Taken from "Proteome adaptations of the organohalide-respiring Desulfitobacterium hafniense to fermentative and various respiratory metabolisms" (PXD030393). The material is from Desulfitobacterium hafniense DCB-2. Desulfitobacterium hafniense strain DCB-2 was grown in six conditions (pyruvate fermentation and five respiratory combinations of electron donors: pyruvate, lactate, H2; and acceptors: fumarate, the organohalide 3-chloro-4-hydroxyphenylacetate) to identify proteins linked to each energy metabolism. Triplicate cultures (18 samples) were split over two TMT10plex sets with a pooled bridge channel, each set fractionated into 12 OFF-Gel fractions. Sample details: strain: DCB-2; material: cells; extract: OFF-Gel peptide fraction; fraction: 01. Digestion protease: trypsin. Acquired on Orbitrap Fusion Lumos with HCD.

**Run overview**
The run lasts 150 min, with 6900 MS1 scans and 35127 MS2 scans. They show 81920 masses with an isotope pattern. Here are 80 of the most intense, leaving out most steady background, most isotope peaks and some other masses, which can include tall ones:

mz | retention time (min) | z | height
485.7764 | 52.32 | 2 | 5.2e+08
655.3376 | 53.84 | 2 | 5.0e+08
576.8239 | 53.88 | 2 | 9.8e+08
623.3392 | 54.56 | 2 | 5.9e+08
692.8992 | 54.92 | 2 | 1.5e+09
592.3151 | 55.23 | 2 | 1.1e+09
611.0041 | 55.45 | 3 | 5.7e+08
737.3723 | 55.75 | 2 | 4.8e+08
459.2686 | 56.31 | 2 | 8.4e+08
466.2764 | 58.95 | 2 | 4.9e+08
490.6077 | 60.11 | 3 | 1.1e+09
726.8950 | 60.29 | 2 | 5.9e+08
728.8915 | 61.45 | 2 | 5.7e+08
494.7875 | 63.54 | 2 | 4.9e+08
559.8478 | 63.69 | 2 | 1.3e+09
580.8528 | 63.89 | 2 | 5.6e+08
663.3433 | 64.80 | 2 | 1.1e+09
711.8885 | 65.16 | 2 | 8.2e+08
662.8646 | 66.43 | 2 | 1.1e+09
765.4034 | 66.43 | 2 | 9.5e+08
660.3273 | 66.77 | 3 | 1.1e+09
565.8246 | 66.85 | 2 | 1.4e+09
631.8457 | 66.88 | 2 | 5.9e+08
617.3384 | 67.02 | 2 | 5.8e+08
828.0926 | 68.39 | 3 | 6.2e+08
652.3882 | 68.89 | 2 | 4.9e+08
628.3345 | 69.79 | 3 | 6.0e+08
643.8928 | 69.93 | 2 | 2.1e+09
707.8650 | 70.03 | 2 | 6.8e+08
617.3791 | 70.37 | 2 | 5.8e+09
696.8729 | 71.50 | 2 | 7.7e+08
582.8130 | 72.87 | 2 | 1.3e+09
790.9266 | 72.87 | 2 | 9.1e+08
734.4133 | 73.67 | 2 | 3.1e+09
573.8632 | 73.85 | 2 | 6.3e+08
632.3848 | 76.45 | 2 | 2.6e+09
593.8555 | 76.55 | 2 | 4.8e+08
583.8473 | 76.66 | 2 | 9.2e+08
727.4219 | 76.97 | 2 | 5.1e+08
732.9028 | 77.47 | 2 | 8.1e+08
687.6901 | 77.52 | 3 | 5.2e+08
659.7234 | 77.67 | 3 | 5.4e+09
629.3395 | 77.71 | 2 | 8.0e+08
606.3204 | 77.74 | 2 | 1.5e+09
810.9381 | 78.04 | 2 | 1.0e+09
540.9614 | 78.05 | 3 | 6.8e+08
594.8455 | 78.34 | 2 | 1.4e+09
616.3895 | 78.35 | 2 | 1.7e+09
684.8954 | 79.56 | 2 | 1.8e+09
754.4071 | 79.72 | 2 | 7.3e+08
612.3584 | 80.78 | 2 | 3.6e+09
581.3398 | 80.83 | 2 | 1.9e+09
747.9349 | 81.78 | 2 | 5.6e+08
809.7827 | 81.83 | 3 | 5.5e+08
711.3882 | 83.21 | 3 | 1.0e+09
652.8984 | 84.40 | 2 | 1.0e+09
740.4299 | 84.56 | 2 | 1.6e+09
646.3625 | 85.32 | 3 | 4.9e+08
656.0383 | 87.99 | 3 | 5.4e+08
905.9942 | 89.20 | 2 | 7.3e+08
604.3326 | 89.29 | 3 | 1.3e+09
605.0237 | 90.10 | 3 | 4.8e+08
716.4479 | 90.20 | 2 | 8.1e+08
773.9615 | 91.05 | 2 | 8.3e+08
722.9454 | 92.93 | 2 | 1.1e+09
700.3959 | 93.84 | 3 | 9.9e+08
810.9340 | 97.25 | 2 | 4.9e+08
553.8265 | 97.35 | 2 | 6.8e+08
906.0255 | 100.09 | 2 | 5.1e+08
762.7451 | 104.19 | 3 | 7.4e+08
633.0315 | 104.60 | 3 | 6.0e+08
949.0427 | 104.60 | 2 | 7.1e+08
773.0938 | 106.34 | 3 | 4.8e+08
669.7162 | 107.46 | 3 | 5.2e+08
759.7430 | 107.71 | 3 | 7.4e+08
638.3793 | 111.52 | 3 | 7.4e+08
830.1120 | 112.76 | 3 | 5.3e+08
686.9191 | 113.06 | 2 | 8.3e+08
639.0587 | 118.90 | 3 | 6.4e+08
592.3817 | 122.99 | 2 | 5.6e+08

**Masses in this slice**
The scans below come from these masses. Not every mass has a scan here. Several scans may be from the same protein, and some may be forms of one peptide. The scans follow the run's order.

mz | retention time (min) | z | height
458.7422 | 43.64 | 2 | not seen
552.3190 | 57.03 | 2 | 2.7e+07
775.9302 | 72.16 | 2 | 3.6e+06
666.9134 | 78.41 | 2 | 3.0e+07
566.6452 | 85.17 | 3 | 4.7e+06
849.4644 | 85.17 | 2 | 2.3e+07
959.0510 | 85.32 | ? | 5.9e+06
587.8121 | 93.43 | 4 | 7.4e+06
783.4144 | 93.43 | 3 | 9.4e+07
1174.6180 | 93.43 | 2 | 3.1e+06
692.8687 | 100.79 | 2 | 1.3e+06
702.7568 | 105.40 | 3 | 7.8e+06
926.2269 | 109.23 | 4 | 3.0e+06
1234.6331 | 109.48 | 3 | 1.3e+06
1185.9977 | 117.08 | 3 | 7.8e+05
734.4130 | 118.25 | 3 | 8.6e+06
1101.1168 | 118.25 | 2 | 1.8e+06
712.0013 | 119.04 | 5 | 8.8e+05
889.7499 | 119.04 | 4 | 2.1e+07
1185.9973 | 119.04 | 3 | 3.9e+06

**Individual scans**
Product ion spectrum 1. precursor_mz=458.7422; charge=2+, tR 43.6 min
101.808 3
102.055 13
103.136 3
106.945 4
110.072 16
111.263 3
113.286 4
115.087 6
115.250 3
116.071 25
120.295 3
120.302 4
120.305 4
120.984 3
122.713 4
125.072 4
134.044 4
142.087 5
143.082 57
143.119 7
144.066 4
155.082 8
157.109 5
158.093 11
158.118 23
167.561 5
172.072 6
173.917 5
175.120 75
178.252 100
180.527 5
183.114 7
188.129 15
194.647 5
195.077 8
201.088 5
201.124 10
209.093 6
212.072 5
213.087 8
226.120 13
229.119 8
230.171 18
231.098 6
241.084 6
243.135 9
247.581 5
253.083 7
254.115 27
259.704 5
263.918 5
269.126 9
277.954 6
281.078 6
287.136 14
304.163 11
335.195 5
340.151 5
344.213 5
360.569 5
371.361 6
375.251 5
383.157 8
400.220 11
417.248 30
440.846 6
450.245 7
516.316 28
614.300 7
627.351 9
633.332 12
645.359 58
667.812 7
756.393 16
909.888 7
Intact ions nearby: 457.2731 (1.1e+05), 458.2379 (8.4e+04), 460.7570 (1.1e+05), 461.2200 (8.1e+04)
Proposed peptide: (+42.01)-TQEVLER [99%]
From: Polyribonucleotide nucleotidyltransferase (pnp, B8FR00)
Fragment matches: y1 (175.120); y2 (304.163); y3 (417.248); y4 (516.316); y5 (645.359); b1 (144.066); y1-18 (157.109); y1-17 (158.093); y2-17 (287.136); y3-17 (400.220); y5-18 (627.351); y6-17 (756.393); b2-18 (254.115); b3-18 (383.157); a1 (116.071); imm E (102.055)

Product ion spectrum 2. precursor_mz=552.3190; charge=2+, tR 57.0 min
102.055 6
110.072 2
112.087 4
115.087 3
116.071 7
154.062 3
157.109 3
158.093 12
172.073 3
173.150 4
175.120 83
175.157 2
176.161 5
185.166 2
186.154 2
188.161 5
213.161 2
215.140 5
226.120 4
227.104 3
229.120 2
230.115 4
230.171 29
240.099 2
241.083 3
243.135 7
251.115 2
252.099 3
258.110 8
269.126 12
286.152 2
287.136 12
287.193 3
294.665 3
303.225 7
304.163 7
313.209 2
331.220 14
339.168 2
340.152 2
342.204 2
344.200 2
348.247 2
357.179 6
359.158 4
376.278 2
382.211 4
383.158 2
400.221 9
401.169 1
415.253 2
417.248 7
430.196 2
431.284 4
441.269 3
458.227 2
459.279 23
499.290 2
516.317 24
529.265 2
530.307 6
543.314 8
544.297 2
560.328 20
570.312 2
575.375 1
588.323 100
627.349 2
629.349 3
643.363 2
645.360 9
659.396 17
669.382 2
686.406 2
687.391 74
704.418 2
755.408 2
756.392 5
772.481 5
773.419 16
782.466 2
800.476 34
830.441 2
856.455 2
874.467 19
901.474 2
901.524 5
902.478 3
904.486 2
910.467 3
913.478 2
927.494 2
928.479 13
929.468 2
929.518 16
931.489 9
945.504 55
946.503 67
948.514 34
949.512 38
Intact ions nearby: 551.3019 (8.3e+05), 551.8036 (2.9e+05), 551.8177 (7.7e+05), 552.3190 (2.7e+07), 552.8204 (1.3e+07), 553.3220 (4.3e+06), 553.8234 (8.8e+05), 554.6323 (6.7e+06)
Against scan 1, the neutral mass is about 187.15 Da heavier. The peaks in common include scan 1's y1, y2, y3, y4 and y5. Shifted by that mass: scan 1's b1 to 331.220.
Proposed peptide: (+229.16)-TQEVLER [99%]
From: Polyribonucleotide nucleotidyltransferase (pnp, B8FR00)
Fragment matches: y1 (175.120); y2 (304.163); y3 (417.248); y4 (516.317); y5 (645.360); y6 (773.419); b1 (331.220); b2 (459.279); b3 (588.323); b4 (687.391); b5 (800.476); b6 (929.518); y1-18 (157.109); y1-17 (158.093); y2-18 (286.152); y2-17 (287.136); y3-17 (400.221); y4-17 (499.290); y5-18 (627.349); y6-18 (755.408); y6-17 (756.392); b2-18 (441.269); b3-18 (570.312); b4-18 (669.382); b5-18 (782.466); a1 (303.225); a2 (431.284); a3 (560.328); a4 (659.396); a5 (772.481); a6 (901.524); prec-18(2+) (543.314); internal-VL-28 (185.166); internal-VL (213.161); internal-LE-28 (215.140); internal-EV (229.120); internal-QE-28 (230.115); internal-QE-18 (240.099); internal-LE (243.135); internal-QE (258.110); internal-QEV-18 (339.168); internal-EVL (342.204); internal-QEV (357.179); imm E (102.055); imm R-17 (112.087); whole tag (230.171)

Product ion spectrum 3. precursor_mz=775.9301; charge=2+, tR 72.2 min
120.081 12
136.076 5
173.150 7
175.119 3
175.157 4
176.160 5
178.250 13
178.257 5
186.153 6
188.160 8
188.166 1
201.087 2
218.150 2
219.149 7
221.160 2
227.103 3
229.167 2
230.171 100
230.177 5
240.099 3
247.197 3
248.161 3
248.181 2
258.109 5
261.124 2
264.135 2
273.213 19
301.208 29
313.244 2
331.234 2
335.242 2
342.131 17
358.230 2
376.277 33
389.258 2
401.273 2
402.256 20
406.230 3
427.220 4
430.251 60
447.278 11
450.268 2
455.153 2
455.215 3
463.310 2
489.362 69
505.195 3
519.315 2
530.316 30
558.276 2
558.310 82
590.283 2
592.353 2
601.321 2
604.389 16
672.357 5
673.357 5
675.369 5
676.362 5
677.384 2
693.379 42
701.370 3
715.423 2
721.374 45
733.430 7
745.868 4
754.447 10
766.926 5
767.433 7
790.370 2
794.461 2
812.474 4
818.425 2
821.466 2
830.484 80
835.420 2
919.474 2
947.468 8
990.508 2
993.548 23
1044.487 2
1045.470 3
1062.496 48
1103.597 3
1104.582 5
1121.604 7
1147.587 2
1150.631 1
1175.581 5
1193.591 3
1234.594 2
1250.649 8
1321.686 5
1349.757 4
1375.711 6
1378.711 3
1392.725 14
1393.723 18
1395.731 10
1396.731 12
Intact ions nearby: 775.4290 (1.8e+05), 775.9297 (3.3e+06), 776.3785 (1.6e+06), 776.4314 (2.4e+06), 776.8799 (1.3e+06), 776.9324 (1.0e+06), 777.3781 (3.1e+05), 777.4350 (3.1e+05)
Proposed peptide: (+229.16)-AEQYPEDLK(+229.16) [99%]
From: Polyribonucleotide nucleotidyltransferase (pnp, B8FR00)
Fragment matches: y1 (376.277); y2 (489.362); y3 (604.389); y4 (733.430); y5 (830.484); y6 (993.548); y7 (1121.604); y8 (1250.649); b1 (301.208); b2 (430.251); b3 (558.310); b4 (721.374); b5 (818.425); b6 (947.468); b7 (1062.496); b8 (1175.581); y4-18 (715.423); y5-18 (812.474); y7-18 (1103.597); y7-17 (1104.582); b7-18 (1044.487); b7-17 (1045.470); a1 (273.213); a2 (402.256); a3 (530.316); a4 (693.379); a6 (919.474); a8 (1147.587); prec-18(2+) (766.926); internal-PE (227.103); internal-EQ-18 (240.099); internal-EQ (258.109); internal-YP (261.124); internal-PED (342.131); internal-PEDL (455.215); internal-YPED (505.195); imm Y (136.076); whole tag (230.171); prec-18(2+) iso1 (767.433)

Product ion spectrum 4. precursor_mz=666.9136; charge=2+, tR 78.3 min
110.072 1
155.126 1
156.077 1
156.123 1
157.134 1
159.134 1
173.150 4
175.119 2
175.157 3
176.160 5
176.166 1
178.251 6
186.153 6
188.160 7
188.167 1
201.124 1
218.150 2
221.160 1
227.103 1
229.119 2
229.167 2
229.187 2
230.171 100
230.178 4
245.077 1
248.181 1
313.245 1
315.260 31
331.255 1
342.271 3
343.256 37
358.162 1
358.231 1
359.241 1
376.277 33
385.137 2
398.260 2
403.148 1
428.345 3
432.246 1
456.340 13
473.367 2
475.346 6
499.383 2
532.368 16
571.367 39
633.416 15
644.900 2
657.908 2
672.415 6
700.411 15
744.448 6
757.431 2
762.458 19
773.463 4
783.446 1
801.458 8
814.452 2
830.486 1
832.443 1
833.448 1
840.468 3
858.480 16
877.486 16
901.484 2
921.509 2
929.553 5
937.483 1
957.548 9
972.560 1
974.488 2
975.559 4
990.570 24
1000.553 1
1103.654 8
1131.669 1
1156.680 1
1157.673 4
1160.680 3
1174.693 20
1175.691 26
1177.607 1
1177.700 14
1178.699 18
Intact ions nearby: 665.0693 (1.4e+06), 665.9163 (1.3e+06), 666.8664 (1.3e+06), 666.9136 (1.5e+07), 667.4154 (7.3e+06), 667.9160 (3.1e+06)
Proposed peptide: (+229.16)-IIDETGVK(+229.16) [99%]
From: Polyribonucleotide nucleotidyltransferase (pnp, B8FR00)
Fragment matches: y1 (376.277); y2 (475.346); y3 (532.368); y4 (633.416); y5 (762.458); y6 (877.486); y7 (990.570); b1 (343.256); b2 (456.340); b3 (571.367); b4 (700.411); b5 (801.458); b6 (858.480); b7 (957.548); y5-18 (744.448); y7-18 (972.560); b5-18 (783.446); b6-18 (840.468); a1 (315.260); a2 (428.345); a4 (672.415); a5 (773.463); a6 (830.486); a7 (929.553); prec-18(2+) (657.908); internal-ID-28 (201.124); internal-ID (229.119); internal-DE (245.077); internal-IDE (358.162); internal-DETG (403.148); whole tag (230.171)

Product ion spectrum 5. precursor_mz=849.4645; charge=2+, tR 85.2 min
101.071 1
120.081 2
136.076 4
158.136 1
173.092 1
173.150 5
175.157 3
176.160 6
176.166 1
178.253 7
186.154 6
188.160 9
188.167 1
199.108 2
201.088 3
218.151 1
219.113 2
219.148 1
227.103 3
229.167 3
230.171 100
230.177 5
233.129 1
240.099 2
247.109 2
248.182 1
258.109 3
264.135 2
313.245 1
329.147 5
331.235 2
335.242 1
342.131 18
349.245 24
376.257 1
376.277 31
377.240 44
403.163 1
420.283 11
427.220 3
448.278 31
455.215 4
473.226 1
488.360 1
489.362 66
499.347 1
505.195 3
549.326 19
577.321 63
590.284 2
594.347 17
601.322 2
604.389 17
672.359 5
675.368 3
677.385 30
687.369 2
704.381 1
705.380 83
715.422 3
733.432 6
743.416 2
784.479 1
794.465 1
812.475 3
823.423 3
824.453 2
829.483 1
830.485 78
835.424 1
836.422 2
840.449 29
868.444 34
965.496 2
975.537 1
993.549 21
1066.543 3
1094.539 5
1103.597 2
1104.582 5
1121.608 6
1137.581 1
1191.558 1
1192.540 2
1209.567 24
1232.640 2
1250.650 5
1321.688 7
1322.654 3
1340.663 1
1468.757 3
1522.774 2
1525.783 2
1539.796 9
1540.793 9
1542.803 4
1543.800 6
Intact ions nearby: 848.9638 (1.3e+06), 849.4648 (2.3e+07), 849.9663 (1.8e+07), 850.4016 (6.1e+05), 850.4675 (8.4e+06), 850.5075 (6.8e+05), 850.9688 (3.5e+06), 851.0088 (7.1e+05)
Relative to scan 3, the neutral mass is about 147.07 Da heavier. Recurring here: that scan's y1, y2, y3, y4, y5, y6, y7 and y8. Shifted by that mass: scan 3's b1 to 448.278 (b2 here), b2 to 577.321 (b3 here), b3 to 705.380 (b4 here), b4 to 868.444 (b5 here), b5 to 965.496 (b6 here).
Proposed peptide: (+229.16)-FAEQYPEDLK(+229.16) [99%]
From: Polyribonucleotide nucleotidyltransferase (pnp, B8FR00)
Fragment matches: y1 (376.277); y2 (489.362); y3 (604.389); y4 (733.432); y5 (830.485); y6 (993.549); y7 (1121.608); y8 (1250.650); y9 (1321.688); b1 (377.240); b2 (448.278); b3 (577.321); b4 (705.380); b5 (868.444); b6 (965.496); b7 (1094.539); b8 (1209.567); b9 (1322.654); y4-18 (715.422); y5-18 (812.475); y6-18 (975.537); y7-18 (1103.597); y7-17 (1104.582); y8-18 (1232.640); b4-18 (687.369); b8-18 (1191.558); b8-17 (1192.540); a1 (349.245); a2 (420.283); a3 (549.326); a4 (677.385); a5 (840.449); a7 (1066.543); internal-AE-28 (173.092); internal-PE-28 (199.108); internal-AE (201.088); internal-PE (227.103); internal-EQ-18 (240.099); internal-EQ (258.109); internal-AEQ (329.147); internal-PED (342.131); internal-PEDL (455.215); internal-YPED (505.195); imm Q (101.071); imm F (120.081); imm Y (136.076); whole tag (230.171)

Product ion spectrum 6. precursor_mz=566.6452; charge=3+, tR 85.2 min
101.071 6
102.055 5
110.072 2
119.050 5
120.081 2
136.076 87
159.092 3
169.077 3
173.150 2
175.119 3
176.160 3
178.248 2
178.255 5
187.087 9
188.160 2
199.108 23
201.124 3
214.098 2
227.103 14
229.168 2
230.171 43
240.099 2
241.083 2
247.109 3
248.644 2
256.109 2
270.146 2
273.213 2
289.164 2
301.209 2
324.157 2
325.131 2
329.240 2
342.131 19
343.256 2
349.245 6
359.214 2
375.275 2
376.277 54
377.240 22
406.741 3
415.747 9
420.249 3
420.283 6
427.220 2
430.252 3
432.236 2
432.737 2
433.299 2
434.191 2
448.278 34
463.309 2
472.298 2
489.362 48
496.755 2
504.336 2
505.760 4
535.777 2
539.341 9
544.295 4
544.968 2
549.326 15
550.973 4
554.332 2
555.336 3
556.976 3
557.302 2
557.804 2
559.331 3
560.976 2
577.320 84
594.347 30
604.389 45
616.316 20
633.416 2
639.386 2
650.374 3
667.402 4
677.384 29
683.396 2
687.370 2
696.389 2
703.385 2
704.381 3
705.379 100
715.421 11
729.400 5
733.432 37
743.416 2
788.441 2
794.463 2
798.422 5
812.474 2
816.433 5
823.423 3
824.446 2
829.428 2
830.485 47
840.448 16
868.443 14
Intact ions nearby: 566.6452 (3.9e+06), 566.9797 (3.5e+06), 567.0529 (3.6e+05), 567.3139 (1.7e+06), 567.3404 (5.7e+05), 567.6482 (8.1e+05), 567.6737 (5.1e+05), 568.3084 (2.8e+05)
The same neutral mass as scan 5, in a different charge state and at about the same time. Recurring here: scan 5's b3, b4, b5, y1, y2, y3, y4 and y5.
Proposed peptide: (+229.16)-FAEQYPEDLK(+229.16) [99%]
From: Polyribonucleotide nucleotidyltransferase (pnp, B8FR00)
Fragment matches: y1 (376.277); y2 (489.362); y3 (604.389); y4 (733.432); y5 (830.485); y5(2+) (415.747); b1 (377.240); b2 (448.278); b3 (577.320); b4 (705.379); b5 (868.443); y4-18 (715.421); y5-18 (812.474); y5-18(2+) (406.741); b4-18 (687.370); a1 (349.245); a2 (420.283); a3 (549.326); a4 (677.384); a5 (840.448); internal-PE-28 (199.108); internal-PE (227.103); internal-PED (342.131); imm Q (101.071); imm E (102.055); imm F (120.081); imm Y (136.076); whole tag (230.171)

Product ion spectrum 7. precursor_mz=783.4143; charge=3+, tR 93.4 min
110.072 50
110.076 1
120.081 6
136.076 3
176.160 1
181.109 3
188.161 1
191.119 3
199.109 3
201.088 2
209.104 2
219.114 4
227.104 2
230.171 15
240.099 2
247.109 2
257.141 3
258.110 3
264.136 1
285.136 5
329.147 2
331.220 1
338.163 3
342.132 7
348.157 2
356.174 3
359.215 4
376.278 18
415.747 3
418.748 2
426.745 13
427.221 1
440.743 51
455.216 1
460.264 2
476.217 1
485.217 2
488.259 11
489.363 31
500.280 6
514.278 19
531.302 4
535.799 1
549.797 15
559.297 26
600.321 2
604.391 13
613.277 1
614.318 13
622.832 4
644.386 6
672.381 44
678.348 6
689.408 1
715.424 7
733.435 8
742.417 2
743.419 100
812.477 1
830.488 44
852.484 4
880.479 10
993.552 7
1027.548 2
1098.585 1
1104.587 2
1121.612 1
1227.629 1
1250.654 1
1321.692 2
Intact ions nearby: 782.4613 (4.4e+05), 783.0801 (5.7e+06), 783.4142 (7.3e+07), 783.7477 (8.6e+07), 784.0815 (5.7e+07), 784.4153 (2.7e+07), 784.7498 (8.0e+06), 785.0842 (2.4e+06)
Compared with scan 5, the neutral mass is about 650.31 Da heavier. The peaks in common include that scan's y2, y3, y4, y5, y6, y7, y8 and y9. Shifted by that mass: that scan's b1 to 1027.548 (b7 here), b2 to 1098.585 (b8 here), b3 to 1227.629 (b9 here).
Proposed peptide: (+229.16)-EEALAHFAEQYPEDLK(+229.16) [99%]
From: Polyribonucleotide nucleotidyltransferase (pnp, B8FR00)
Fragment matches: y1 (376.278); y2 (489.363); y3 (604.391); y4 (733.435); y5 (830.488); y5(2+) (415.747); y6 (993.552); y7 (1121.612); y8 (1250.654); y9 (1321.692); b1 (359.215); b2 (488.259); b3 (559.297); b4 (672.381); b5 (743.419); b6 (880.479); b6(2+) (440.743); b7 (1027.548); b7(2+) (514.278); b8 (1098.585); b8(2+) (549.797); b9 (1227.629); b9(2+) (614.318); b10(2+) (678.348); y4-18 (715.424); y5-18 (812.477); y7-17 (1104.587); a1 (331.220); a2 (460.264); a3 (531.302); a4 (644.386); a6 (852.484); internal-AH-28 (181.109); internal-FA-28 (191.119); internal-PE-28 (199.109); internal-EA (201.088); internal-AH (209.104); internal-FA (219.114); internal-PE (227.104); internal-EQ-18 (240.099); internal-HF-28 (257.141); internal-EQ (258.110); internal-HF (285.136); internal-AEQ (329.147); internal-PED (342.132); internal-FAE (348.157); internal-AHF (356.174); internal-PEDL (455.216); internal-FAEQ (476.217); internal-HFAE (485.217); imm H (110.072); imm F (120.081); imm Y (136.076); whole tag (230.171)

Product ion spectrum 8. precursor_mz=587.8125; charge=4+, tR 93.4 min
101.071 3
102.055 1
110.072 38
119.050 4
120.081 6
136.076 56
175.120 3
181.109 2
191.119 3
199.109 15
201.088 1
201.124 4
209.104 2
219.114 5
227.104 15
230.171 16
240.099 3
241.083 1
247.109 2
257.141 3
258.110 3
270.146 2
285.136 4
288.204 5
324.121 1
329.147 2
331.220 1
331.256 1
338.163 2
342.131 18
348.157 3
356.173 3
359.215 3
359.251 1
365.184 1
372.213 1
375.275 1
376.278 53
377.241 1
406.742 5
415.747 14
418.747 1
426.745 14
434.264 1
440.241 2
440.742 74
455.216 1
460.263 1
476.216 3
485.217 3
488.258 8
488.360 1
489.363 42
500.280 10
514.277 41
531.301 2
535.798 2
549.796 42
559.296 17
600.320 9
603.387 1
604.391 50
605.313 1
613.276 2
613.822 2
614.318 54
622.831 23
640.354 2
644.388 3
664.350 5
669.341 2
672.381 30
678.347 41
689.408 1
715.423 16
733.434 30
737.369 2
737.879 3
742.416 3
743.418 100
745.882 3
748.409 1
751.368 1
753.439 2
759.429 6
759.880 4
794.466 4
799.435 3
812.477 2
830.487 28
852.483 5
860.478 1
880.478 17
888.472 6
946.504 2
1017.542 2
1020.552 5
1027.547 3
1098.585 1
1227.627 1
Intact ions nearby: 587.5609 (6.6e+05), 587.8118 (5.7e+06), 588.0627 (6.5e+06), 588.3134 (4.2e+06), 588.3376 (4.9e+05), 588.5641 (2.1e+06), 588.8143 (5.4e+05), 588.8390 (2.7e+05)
Same neutral mass as scan 7, in a different charge state and at about the same time. The peaks in common include scan 7's b9(2+), b10(2+), y1, y2, y3, y4, y5 and y5(2+).
Proposed peptide: (+229.16)-EEALAHFAEQYPEDLK(+229.16) [99%]
From: Polyribonucleotide nucleotidyltransferase (pnp, B8FR00)
Fragment matches: y1 (376.278); y2 (489.363); y3 (604.391); y4 (733.434); y5 (830.487); y5(2+) (415.747); b1 (359.215); b2 (488.258); b3 (559.296); b4 (672.381); b5 (743.418); b6 (880.478); b6(2+) (440.742); b7 (1027.547); b7(2+) (514.277); b8 (1098.585); b8(2+) (549.796); b9 (1227.627); b9(2+) (614.318); b10(2+) (678.347); b11(2+) (759.880); y1-17 (359.251); y4-18 (715.423); y5-18 (812.477); y5-18(2+) (406.742); b9-18(2+) (605.313); b10-18(2+) (669.341); b11-17(2+) (751.368); a1 (331.220); a2 (460.263); a3 (531.301); a4 (644.388); a6 (852.483); internal-AH-28 (181.109); internal-FA-28 (191.119); internal-PE-28 (199.109); internal-EA (201.088); internal-AH (209.104); internal-FA (219.114); internal-PE (227.104); internal-EQ-18 (240.099); internal-HF-28 (257.141); internal-EQ (258.110); internal-HF (285.136); internal-PED-18 (324.121); internal-AEQ (329.147); internal-PED (342.131); internal-FAE (348.157); internal-AHF (356.173); internal-PEDL (455.216); internal-FAEQ (476.216); internal-HFAE (485.217); imm Q (101.071); imm E (102.055); imm H (110.072); imm F (120.081); imm Y (136.076); whole tag (230.171)

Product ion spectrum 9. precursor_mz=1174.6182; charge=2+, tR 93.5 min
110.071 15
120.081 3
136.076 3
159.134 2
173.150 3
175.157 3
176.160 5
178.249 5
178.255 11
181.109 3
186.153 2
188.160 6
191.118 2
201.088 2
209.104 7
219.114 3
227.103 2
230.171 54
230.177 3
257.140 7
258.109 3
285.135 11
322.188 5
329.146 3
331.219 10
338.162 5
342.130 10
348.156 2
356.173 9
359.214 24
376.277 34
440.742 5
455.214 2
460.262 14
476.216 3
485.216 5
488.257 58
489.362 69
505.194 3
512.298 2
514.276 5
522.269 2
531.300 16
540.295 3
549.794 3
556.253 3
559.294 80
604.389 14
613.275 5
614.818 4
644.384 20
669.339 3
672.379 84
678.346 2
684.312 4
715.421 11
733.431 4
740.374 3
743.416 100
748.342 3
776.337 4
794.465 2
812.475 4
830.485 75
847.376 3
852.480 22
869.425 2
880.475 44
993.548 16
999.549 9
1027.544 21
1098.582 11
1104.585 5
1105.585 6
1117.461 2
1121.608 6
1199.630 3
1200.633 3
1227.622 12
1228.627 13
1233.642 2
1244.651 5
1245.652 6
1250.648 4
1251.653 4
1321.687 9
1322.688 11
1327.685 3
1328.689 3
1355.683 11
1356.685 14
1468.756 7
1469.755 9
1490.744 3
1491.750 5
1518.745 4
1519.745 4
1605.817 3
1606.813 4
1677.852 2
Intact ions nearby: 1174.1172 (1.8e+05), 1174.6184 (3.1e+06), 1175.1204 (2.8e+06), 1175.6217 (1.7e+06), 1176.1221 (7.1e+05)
Same neutral mass as scan 7, at another charge and at about the same time. The peaks in common include scan 7's y2, y3, y4, y5, y6, y7, y8 and y9.
Proposed peptide: (+229.16)-EEALAHFAEQYPEDLK(+229.16) [99%]
From: Polyribonucleotide nucleotidyltransferase (pnp, B8FR00)
Fragment matches: y1 (376.277); y2 (489.362); y3 (604.389); y4 (733.431); y5 (830.485); y6 (993.548); y7 (1121.608); y8 (1250.648); y9 (1321.687); y10 (1468.756); y11 (1605.817); b1 (359.214); b2 (488.257); b3 (559.294); b4 (672.379); b5 (743.416); b6 (880.475); b7 (1027.544); b8 (1098.582); b8(2+) (549.794); b9 (1227.622); b10 (1355.683); b10(2+) (678.346); b11 (1518.745); y4-18 (715.421); y5-18 (812.475); y7-17 (1104.585); b10-18(2+) (669.339); a1 (331.219); a2 (460.262); a3 (531.300); a4 (644.384); a6 (852.480); a7 (999.549); a9 (1199.630); a10 (1327.685); a11 (1490.744); internal-AH-28 (181.109); internal-FA-28 (191.118); internal-EA (201.088); internal-AH (209.104); internal-FA (219.114); internal-PE (227.103); internal-HF-28 (257.140); internal-EQ (258.109); internal-HF (285.135); internal-LAH (322.188); internal-AEQ (329.146); internal-PED (342.130); internal-FAE (348.156); internal-AHF (356.173); internal-PEDL (455.214); internal-FAEQ (476.216); internal-HFAE (485.216); internal-YPED (505.194); imm H (110.071); imm F (120.081); imm Y (136.076); whole tag (230.171); y7-17 iso1 (1105.585); a9 iso1 (1200.633); b9 iso1 (1228.627); y8 iso1 (1251.653); y9 iso1 (1322.688); a10 iso1 (1328.689); b10 iso1 (1356.685); y10 iso1 (1469.755); b11 iso1 (1519.745); y11 iso1 (1606.813)

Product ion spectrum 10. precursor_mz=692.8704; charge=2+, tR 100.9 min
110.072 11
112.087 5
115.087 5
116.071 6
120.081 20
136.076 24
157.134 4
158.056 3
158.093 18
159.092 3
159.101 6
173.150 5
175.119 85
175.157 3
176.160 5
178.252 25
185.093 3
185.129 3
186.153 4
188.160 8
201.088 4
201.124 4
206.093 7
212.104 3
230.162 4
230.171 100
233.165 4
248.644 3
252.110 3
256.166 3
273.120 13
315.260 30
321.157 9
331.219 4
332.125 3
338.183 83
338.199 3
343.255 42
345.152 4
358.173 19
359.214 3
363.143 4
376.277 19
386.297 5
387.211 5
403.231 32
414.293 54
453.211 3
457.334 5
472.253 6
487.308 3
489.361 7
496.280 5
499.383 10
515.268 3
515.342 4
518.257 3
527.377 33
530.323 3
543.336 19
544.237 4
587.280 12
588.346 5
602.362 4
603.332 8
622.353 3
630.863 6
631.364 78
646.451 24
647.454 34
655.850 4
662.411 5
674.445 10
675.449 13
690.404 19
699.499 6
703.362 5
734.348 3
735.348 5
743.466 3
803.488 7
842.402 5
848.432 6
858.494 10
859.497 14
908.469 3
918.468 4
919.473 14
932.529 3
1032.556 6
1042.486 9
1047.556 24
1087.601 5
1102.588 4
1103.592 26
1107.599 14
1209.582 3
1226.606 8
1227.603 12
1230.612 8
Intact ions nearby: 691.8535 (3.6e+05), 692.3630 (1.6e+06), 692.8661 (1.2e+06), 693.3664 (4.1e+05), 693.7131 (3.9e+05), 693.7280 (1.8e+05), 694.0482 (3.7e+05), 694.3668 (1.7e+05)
Proposed peptide: (+229.16)-IAEFIEN(+0.98)YR [99%]
From: Polyribonucleotide nucleotidyltransferase (pnp, B8FR00)
Fragment matches: y1 (175.119); y2 (338.183); y3 (453.211); y6 (842.402); y8 (1042.486); b1 (343.255); b2 (414.293); b3 (543.336); b4 (690.404); b5 (803.488); b6 (932.529); b7 (1047.556); y1-17 (158.093); y2-17 (321.157); a1 (315.260); a2 (386.297); a3 (515.342); a4 (662.411); imm R-17 (112.087); imm F (120.081); imm Y (136.076); whole tag (230.171)

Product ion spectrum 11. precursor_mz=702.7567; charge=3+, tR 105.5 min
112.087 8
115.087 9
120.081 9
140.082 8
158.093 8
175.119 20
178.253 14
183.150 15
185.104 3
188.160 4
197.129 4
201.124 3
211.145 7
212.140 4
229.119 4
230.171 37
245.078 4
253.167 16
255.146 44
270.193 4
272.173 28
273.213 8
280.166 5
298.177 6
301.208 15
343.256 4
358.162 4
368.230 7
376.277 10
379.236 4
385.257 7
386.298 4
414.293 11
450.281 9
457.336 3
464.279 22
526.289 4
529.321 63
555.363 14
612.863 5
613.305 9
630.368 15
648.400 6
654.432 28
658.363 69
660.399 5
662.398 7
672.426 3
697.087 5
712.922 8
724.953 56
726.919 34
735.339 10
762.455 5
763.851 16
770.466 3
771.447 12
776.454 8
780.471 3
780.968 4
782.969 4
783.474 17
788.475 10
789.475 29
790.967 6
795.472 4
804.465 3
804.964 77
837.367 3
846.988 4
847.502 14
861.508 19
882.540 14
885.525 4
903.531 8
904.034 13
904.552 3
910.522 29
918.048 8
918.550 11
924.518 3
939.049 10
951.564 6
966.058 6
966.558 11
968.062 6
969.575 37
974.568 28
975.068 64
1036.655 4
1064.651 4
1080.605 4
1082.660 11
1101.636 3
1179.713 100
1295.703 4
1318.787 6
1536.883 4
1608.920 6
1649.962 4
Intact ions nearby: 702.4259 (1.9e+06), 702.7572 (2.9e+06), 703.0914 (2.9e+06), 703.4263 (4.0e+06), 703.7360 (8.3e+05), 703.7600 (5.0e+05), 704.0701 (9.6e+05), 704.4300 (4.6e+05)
Proposed peptide: (+229.16)-ALDEIRPISVEVGILPR [99%]
From: Polyribonucleotide nucleotidyltransferase (pnp, B8FR00)
Fragment matches: y1 (175.119); y2 (272.173); y3 (385.257); y5 (555.363); y6 (654.432); y7 (783.474); y8 (882.540); y9 (969.575); y10 (1082.660); y11 (1179.713); y13(2+) (724.953); y14(2+) (789.475); y15(2+) (846.988); y16(2+) (903.531); b1 (301.208); b2 (414.293); b3 (529.321); b4 (658.363); b5 (771.447); b6(2+) (464.279); b9(2+) (612.863); b10(2+) (662.398); b11(2+) (726.919); b12(2+) (776.454); b13 (1608.920); b13(2+) (804.964); b14(2+) (861.508); b15(2+) (918.048); y1-17 (158.093); y2-17 (255.146); y3-17 (368.230); y9-18 (951.564); y10-18 (1064.651); y12-17 (1318.787); y14-18(2+) (780.471); y14-17(2+) (780.968); b6-17 (910.522); a1 (273.213); a2 (386.298); a4 (630.368); prec-17(3+) (697.087); internal-PI-28 (183.150); internal-IS (201.124); internal-PI (211.145); internal-LD (229.119); internal-DE (245.078); internal-IR (270.193); internal-PIS-18 (280.166); internal-PIS (298.177); internal-LDE (358.162); internal-PISVE (526.289); imm R-17 (112.087); whole tag (230.171); y16(2+) iso1 (904.034); b15(2+) iso1 (918.550)

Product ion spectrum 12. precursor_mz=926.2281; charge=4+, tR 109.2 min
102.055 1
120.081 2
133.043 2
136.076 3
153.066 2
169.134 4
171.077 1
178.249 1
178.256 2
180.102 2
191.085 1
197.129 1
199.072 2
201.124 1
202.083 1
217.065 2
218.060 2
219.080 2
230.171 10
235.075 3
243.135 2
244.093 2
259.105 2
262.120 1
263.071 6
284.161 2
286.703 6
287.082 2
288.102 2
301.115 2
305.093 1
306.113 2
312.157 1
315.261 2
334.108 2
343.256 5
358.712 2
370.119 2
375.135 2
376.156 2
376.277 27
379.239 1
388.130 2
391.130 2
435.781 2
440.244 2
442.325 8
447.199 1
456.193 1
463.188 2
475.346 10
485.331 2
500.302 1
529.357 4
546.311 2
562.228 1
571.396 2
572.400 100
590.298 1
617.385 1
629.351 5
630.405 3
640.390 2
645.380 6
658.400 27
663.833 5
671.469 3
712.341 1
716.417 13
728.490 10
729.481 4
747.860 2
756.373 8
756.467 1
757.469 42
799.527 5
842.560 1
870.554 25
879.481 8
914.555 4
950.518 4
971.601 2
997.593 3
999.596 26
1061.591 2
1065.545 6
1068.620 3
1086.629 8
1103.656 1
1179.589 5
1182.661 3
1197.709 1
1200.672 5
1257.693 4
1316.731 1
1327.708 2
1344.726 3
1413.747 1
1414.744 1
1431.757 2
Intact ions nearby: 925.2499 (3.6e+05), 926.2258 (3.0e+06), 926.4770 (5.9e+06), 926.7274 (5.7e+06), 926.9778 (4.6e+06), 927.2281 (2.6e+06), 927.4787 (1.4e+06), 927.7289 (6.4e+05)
Proposed peptide: (+229.16)-LVSEVLESNGSSSM(+15.99)ASVC(+57.02)GSTLSLM(+15.99)DAGVPVK(+229.16) [99%]
From: Polyribonucleotide nucleotidyltransferase (pnp, B8FR00)
Fragment matches: y1 (376.277); y2 (475.346); y3 (572.400); y3(2+) (286.703); y4 (671.469); y5 (728.490); y6 (799.527); y7 (914.555); y8 (1061.591); y21(2+) (1179.589); b1 (343.256); b2 (442.325); b3 (529.357); b4 (658.400); b5 (757.469); b6 (870.554); b7 (999.596); b8 (1086.629); b9 (1200.672); b10 (1257.693); b11 (1344.726); b12 (1431.757); y8-64 (997.593); y10-64 (1197.709); b4-18 (640.390); b8-18 (1068.620); b9-18 (1182.661); b11-17 (1327.708); b12-18 (1413.747); b12-17 (1414.744); a1 (315.261); a4 (630.405); a6 (842.560); a7 (971.601); a11 (1316.731); internal-VP-28 (169.134); internal-M(+15.99)A-28 (191.085); internal-VP (197.129); internal-LS (201.124); internal-SN (202.083); internal-SM(+15.99)-18 (217.065); internal-C(+57.02)G (218.060); internal-M(+15.99)A (219.080); internal-SM(+15.99) (235.075); internal-LE (243.135); internal-DAG (244.093); internal-SNG (259.105); internal-M(+15.99)D (263.071); internal-C(+57.02)GS-18 (287.082); internal-SM(+15.99)A-18 (288.102); internal-C(+57.02)GS (305.093); internal-SM(+15.99)A (306.113); internal-M(+15.99)DA (334.108); internal-LM(+15.99)D (376.156); internal-M(+15.99)DAG (391.130); internal-SLM(+15.99)D (463.188); imm E (102.055); imm C(cam) (133.043); whole tag (230.171)

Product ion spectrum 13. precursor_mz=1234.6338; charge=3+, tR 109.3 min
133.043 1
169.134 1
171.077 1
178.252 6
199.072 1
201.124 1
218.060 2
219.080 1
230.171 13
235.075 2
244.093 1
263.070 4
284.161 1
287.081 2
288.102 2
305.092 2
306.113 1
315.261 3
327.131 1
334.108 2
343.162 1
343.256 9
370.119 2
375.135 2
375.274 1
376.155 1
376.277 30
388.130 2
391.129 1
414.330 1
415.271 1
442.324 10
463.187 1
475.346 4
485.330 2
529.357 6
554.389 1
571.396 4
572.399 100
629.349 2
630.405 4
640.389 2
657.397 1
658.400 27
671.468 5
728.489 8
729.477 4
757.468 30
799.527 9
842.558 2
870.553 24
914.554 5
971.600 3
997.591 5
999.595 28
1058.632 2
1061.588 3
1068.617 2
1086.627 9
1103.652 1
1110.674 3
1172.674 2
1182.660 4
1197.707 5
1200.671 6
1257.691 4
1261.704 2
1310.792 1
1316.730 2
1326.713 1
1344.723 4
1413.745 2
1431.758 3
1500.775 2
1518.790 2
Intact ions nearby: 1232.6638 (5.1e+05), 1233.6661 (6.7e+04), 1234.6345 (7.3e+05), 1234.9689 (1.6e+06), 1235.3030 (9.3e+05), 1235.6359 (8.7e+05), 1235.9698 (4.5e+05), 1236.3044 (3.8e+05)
The same neutral mass as scan 12, in a different charge state and at about the same time. Shared peaks include that scan's y1, y2, y3, y4, y5, y6, y7 and y8.
Proposed peptide: (+229.16)-LVSEVLESNGSSSM(+15.99)ASVC(+57.02)GSTLSLM(+15.99)DAGVPVK(+229.16) [99%]
From: Polyribonucleotide nucleotidyltransferase (pnp, B8FR00)
Fragment matches: y1 (376.277); y2 (475.346); y3 (572.399); y4 (671.468); y5 (728.489); y6 (799.527); y7 (914.554); y8 (1061.588); y10 (1261.704); b1 (343.256); b2 (442.324); b3 (529.357); b4 (658.400); b5 (757.468); b6 (870.553); b7 (999.595); b8 (1086.627); b9 (1200.671); b10 (1257.691); b11 (1344.723); b12 (1431.758); b13 (1518.790); y3-18 (554.389); y8-64 (997.591); y9-64 (1110.674); y10-64 (1197.707); y11-64 (1310.792); b4-18 (640.389); b8-18 (1068.617); b9-18 (1182.660); b11-18 (1326.713); b12-18 (1413.745); b13-18 (1500.775); a1 (315.261); a2 (414.330); a4 (630.405); a5 (729.477); a6 (842.558); a7 (971.600); a8 (1058.632); a9 (1172.674); a11 (1316.730); internal-LS (201.124); internal-C(+57.02)G (218.060); internal-M(+15.99)A (219.080); internal-SM(+15.99) (235.075); internal-DAG (244.093); internal-M(+15.99)D (263.070); internal-C(+57.02)GS-18 (287.081); internal-SM(+15.99)A-18 (288.102); internal-C(+57.02)GS (305.092); internal-SM(+15.99)A (306.113); internal-M(+15.99)DA (334.108); internal-DAGV (343.162); internal-LM(+15.99)D (376.155); internal-M(+15.99)DAG (391.129); internal-SLM(+15.99)D (463.187); imm C(cam) (133.043); whole tag (230.171)

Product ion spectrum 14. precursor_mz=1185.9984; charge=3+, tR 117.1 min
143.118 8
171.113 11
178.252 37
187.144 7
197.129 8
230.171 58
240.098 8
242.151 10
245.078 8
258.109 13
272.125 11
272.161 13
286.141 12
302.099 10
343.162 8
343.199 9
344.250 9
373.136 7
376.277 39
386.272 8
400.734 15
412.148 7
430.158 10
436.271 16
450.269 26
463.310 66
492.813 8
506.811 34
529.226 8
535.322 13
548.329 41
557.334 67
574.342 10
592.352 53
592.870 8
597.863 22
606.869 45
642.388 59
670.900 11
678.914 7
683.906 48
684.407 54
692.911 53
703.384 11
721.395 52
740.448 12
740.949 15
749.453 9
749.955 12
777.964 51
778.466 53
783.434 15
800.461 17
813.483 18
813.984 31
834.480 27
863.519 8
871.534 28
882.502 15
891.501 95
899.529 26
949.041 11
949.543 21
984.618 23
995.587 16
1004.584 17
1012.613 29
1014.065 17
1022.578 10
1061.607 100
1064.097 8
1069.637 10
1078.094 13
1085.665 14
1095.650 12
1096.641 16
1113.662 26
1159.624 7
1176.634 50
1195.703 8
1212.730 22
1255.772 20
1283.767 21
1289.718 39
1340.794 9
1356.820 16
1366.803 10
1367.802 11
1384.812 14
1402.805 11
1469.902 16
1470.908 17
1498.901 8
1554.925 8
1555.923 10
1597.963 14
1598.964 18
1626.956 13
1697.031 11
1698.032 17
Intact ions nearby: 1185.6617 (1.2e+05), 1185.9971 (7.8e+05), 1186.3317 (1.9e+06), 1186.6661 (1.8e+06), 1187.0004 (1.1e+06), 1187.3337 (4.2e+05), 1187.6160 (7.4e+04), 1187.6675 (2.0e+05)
Proposed peptide: (+229.16)-RGQTQVLTVATLGAVGDEQILDGLGLEESK(+229.16) [99%]
From: Polyribonucleotide nucleotidyltransferase (pnp, B8FR00)
Fragment matches: y1 (376.277); y2 (463.310); y3 (592.352); y4 (721.395); y5 (834.480); y6 (891.501); y7 (1004.584); y8 (1061.607); y9 (1176.634); y10 (1289.718); y11 (1402.805); b1 (386.272); b5 (800.461); b5(2+) (400.734); b6 (899.529); b6(2+) (450.269); b7 (1012.613); b7(2+) (506.811); b8 (1113.662); b8(2+) (557.334); b9 (1212.730); b9(2+) (606.869); b10 (1283.767); b10(2+) (642.388); b11 (1384.812); b11(2+) (692.911); b12(2+) (749.453); b13 (1554.925); b13(2+) (777.964); b14(2+) (813.483); b17(2+) (949.041); y3-18 (574.342); y4-18 (703.384); b5-17 (783.434); b6-17 (882.502); b7-17 (995.587); b8-18 (1095.650); b8-17 (1096.641); b8-18(2+) (548.329); b9-17 (1195.703); b9-18(2+) (597.863); b11-18 (1366.803); b11-18(2+) (683.906); b12-18(2+) (740.448); a6 (871.534); a7 (984.618); a8 (1085.665); a10 (1255.772); a11 (1356.820); internal-VA-28 (143.118); internal-VA (171.113); internal-EQ-18 (240.098); internal-QI (242.151); internal-DE (245.078); internal-EQ (258.109); internal-VGD (272.125); internal-TVA (272.161); internal-LDG (286.141); internal-GDE (302.099); internal-AVGD (343.162); internal-ATLG (343.199); internal-DEQ (373.136); internal-GDEQ (430.158); whole tag (230.171); b11-18(2+) iso1 (684.407); b12-18(2+) iso1 (740.949); b12(2+) iso1 (749.955); b13(2+) iso1 (778.466); b14(2+) iso1 (813.984); b17(2+) iso1 (949.543); b11-18 iso1 (1367.802); b13 iso1 (1555.923)

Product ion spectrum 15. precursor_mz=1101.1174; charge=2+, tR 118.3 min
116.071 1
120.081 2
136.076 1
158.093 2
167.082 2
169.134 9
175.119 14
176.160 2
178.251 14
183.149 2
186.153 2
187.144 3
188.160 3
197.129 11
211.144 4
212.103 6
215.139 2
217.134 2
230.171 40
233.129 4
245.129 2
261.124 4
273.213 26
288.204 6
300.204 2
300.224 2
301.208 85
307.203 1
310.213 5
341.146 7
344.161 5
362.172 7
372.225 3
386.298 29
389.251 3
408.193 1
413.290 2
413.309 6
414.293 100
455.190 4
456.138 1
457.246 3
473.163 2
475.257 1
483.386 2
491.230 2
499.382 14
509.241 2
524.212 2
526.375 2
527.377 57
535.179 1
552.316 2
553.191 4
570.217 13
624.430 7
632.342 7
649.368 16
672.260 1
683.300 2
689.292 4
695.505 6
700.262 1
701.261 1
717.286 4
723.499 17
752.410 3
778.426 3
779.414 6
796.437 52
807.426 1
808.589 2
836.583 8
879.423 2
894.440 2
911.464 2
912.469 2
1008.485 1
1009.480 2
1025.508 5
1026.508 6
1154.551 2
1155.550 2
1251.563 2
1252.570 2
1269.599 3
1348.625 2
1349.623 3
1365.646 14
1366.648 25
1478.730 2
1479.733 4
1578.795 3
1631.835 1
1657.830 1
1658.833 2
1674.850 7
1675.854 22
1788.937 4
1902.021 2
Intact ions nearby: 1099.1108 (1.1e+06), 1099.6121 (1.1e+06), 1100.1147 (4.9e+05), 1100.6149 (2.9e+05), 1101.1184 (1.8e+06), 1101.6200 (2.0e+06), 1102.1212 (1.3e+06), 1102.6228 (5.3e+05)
Proposed peptide: (+229.16)-ALLPVIPNENDFPYTIR [99%]
From: Polyribonucleotide nucleotidyltransferase (pnp, B8FR00)
Fragment matches: y1 (175.119); y2 (288.204); y3 (389.251); y4 (552.316); y5 (649.368); y6 (796.437); y7 (911.464); y8 (1025.508); y9 (1154.551); y11 (1365.646); y12 (1478.730); y14 (1674.850); b1 (301.208); b2 (414.293); b3 (527.377); b4 (624.430); b5 (723.499); b6 (836.583); y1-17 (158.093); y3-17 (372.225); y5-17 (632.342); y6-18 (778.426); y6-17 (779.414); y7-17 (894.440); y8-17 (1008.485); y10-17 (1251.563); y11-17 (1348.625); y14-17 (1657.830); a1 (273.213); a2 (386.298); a3 (499.382); a5 (695.505); a6 (808.589); internal-PV-28 (169.134); internal-LP-28 (183.149); internal-TI-28 (187.144); internal-PV (197.129); internal-LP (211.144); internal-PN (212.103); internal-TI (215.139); internal-FP-28 (217.134); internal-PY-28 (233.129); internal-FP (245.129); internal-PY (261.124); internal-LPV (310.213); internal-PNE (341.146); internal-PYT-18 (344.161); internal-PYT (362.172); internal-FPY (408.193); internal-PNEN (455.190); internal-NEND (473.163); internal-PYTI (475.257); internal-FPYT (509.241); internal-PNEND (570.217); internal-PNENDF (717.286); imm F (120.081); imm Y (136.076); whole tag (230.171); y7 iso1 (912.469); y8 iso1 (1026.508); y9 iso1 (1155.550); y10-17 iso1 (1252.570); y11-17 iso1 (1349.623); y14-17 iso1 (1658.833)

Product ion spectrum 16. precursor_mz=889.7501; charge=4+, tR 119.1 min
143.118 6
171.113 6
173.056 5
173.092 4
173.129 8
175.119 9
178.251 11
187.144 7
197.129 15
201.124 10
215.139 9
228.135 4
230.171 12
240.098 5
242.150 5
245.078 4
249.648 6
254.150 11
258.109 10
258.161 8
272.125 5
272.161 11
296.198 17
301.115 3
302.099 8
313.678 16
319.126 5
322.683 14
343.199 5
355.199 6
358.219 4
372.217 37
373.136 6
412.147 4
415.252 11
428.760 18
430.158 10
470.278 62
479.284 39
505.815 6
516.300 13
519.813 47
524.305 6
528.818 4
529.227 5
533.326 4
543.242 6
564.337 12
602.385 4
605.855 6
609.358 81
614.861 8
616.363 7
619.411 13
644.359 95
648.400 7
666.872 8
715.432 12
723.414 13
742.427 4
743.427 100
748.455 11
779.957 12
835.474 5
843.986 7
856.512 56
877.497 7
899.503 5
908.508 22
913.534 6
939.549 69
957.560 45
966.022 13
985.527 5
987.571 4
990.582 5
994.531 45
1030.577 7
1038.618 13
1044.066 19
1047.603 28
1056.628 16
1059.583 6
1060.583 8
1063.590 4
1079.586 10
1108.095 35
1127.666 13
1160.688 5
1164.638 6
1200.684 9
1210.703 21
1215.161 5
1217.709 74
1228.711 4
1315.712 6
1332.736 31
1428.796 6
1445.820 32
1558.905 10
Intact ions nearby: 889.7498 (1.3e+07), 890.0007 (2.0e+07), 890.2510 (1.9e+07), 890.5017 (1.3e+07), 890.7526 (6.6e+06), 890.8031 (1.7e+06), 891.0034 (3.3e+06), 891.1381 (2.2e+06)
Proposed peptide: (+229.16)-GQTQVLTVATLGAVGDEQILDGLGLEESK(+229.16)R [99%]
From: Polyribonucleotide nucleotidyltransferase (pnp, B8FR00)
Fragment matches: y1 (175.119); y3 (619.411); y4 (748.455); y5 (877.497); y6 (990.582); y7 (1047.603); y7(2+) (524.305); y8 (1160.688); y9 (1217.709); y9(2+) (609.358); y10 (1332.736); y10(2+) (666.872); y11 (1445.820); y11(2+) (723.414); y12 (1558.905); y12(2+) (779.957); y13(2+) (843.986); y14(2+) (908.508); y15(2+) (966.022); y16(2+) (994.531); y17(2+) (1044.066); y18(2+) (1079.586); y19(2+) (1108.095); y20(2+) (1164.638); y21(2+) (1215.161); b2 (415.252); b3 (516.300); b4 (644.359); b5 (743.427); b6 (856.512); b7 (957.560); b8 (1056.628); b9 (1127.666); b10 (1228.711); y3-17 (602.385); y7-17 (1030.577); y9-17 (1200.684); y10-17 (1315.712); y11-17 (1428.796); y13-17(2+) (835.474); y14-18(2+) (899.503); y16-18(2+) (985.527); b7-18 (939.549); b8-18 (1038.618); b10-18 (1210.703); a4 (616.363); a5 (715.432); internal-VA-28 (143.118); internal-VA (171.113); internal-GD (173.056); internal-AT (173.092); internal-TV-28 (173.129); internal-LT-28 (187.144); internal-LT-18 (197.129); internal-TV (201.124); internal-LT (215.139); internal-QV (228.135); internal-EQ-18 (240.098); internal-QI (242.150); internal-DE (245.078); internal-TVA-18 (254.150); internal-EQ (258.109); internal-VGD (272.125); internal-TVA (272.161); internal-GDE (302.099); internal-ATLG (343.199); internal-DEQ (373.136); internal-GDEQ (430.158); whole tag (230.171)

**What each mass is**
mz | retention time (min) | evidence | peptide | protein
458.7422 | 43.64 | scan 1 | (+42.01)-TQEVLER | pnp
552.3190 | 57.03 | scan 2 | (+229.16)-TQEVLER | pnp
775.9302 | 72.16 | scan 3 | (+229.16)-AEQYPEDLK(+229.16) | pnp
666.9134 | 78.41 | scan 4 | (+229.16)-IIDETGVK(+229.16) | pnp
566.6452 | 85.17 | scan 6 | (+229.16)-FAEQYPEDLK(+229.16) | pnp
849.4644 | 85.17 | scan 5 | (+229.16)-FAEQYPEDLK(+229.16) | pnp
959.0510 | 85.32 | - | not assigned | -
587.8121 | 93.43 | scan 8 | (+229.16)-EEALAHFAEQYPEDLK(+229.16) | pnp
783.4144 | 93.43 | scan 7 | (+229.16)-EEALAHFAEQYPEDLK(+229.16) | pnp
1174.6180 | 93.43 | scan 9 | (+229.16)-EEALAHFAEQYPEDLK(+229.16) | pnp
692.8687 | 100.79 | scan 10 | (+229.16)-IAEFIEN(+0.98)YR | pnp
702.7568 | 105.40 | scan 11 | (+229.16)-ALDEIRPISVEVGILPR | pnp
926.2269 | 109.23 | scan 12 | (+229.16)-LVSEVLESNGSSSM(+15.99)ASVC(+57.02)GSTLSLM(+15.99)DAGVPVK(+229.16) | pnp
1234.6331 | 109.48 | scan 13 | (+229.16)-LVSEVLESNGSSSM(+15.99)ASVC(+57.02)GSTLSLM(+15.99)DAGVPVK(+229.16) | pnp
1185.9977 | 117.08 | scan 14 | (+229.16)-RGQTQVLTVATLGAVGDEQILDGLGLEESK(+229.16) | pnp
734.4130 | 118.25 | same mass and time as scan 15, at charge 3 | (+229.16)-ALLPVIPNENDFPYTIR | pnp
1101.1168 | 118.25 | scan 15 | (+229.16)-ALLPVIPNENDFPYTIR | pnp
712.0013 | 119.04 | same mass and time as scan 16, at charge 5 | (+229.16)-GQTQVLTVATLGAVGDEQILDGLGLEESK(+229.16)R | pnp
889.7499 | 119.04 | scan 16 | (+229.16)-GQTQVLTVATLGAVGDEQILDGLGLEESK(+229.16)R | pnp
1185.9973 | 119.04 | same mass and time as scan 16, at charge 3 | (+229.16)-GQTQVLTVATLGAVGDEQILDGLGLEESK(+229.16)R | pnp

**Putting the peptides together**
- Scans 1, 2, 3, 4, 5, 6, 7, 8, 9, 10, 11, 12, 13, 14, 15 and 16: 11 peptides of Polyribonucleotide nucleotidyltransferase (pnp, B8FR00). These scans cover residues 2-8, 216-224, 281-296, 325-341, 350-380, 415-463 and 584-591 of its 723 residues.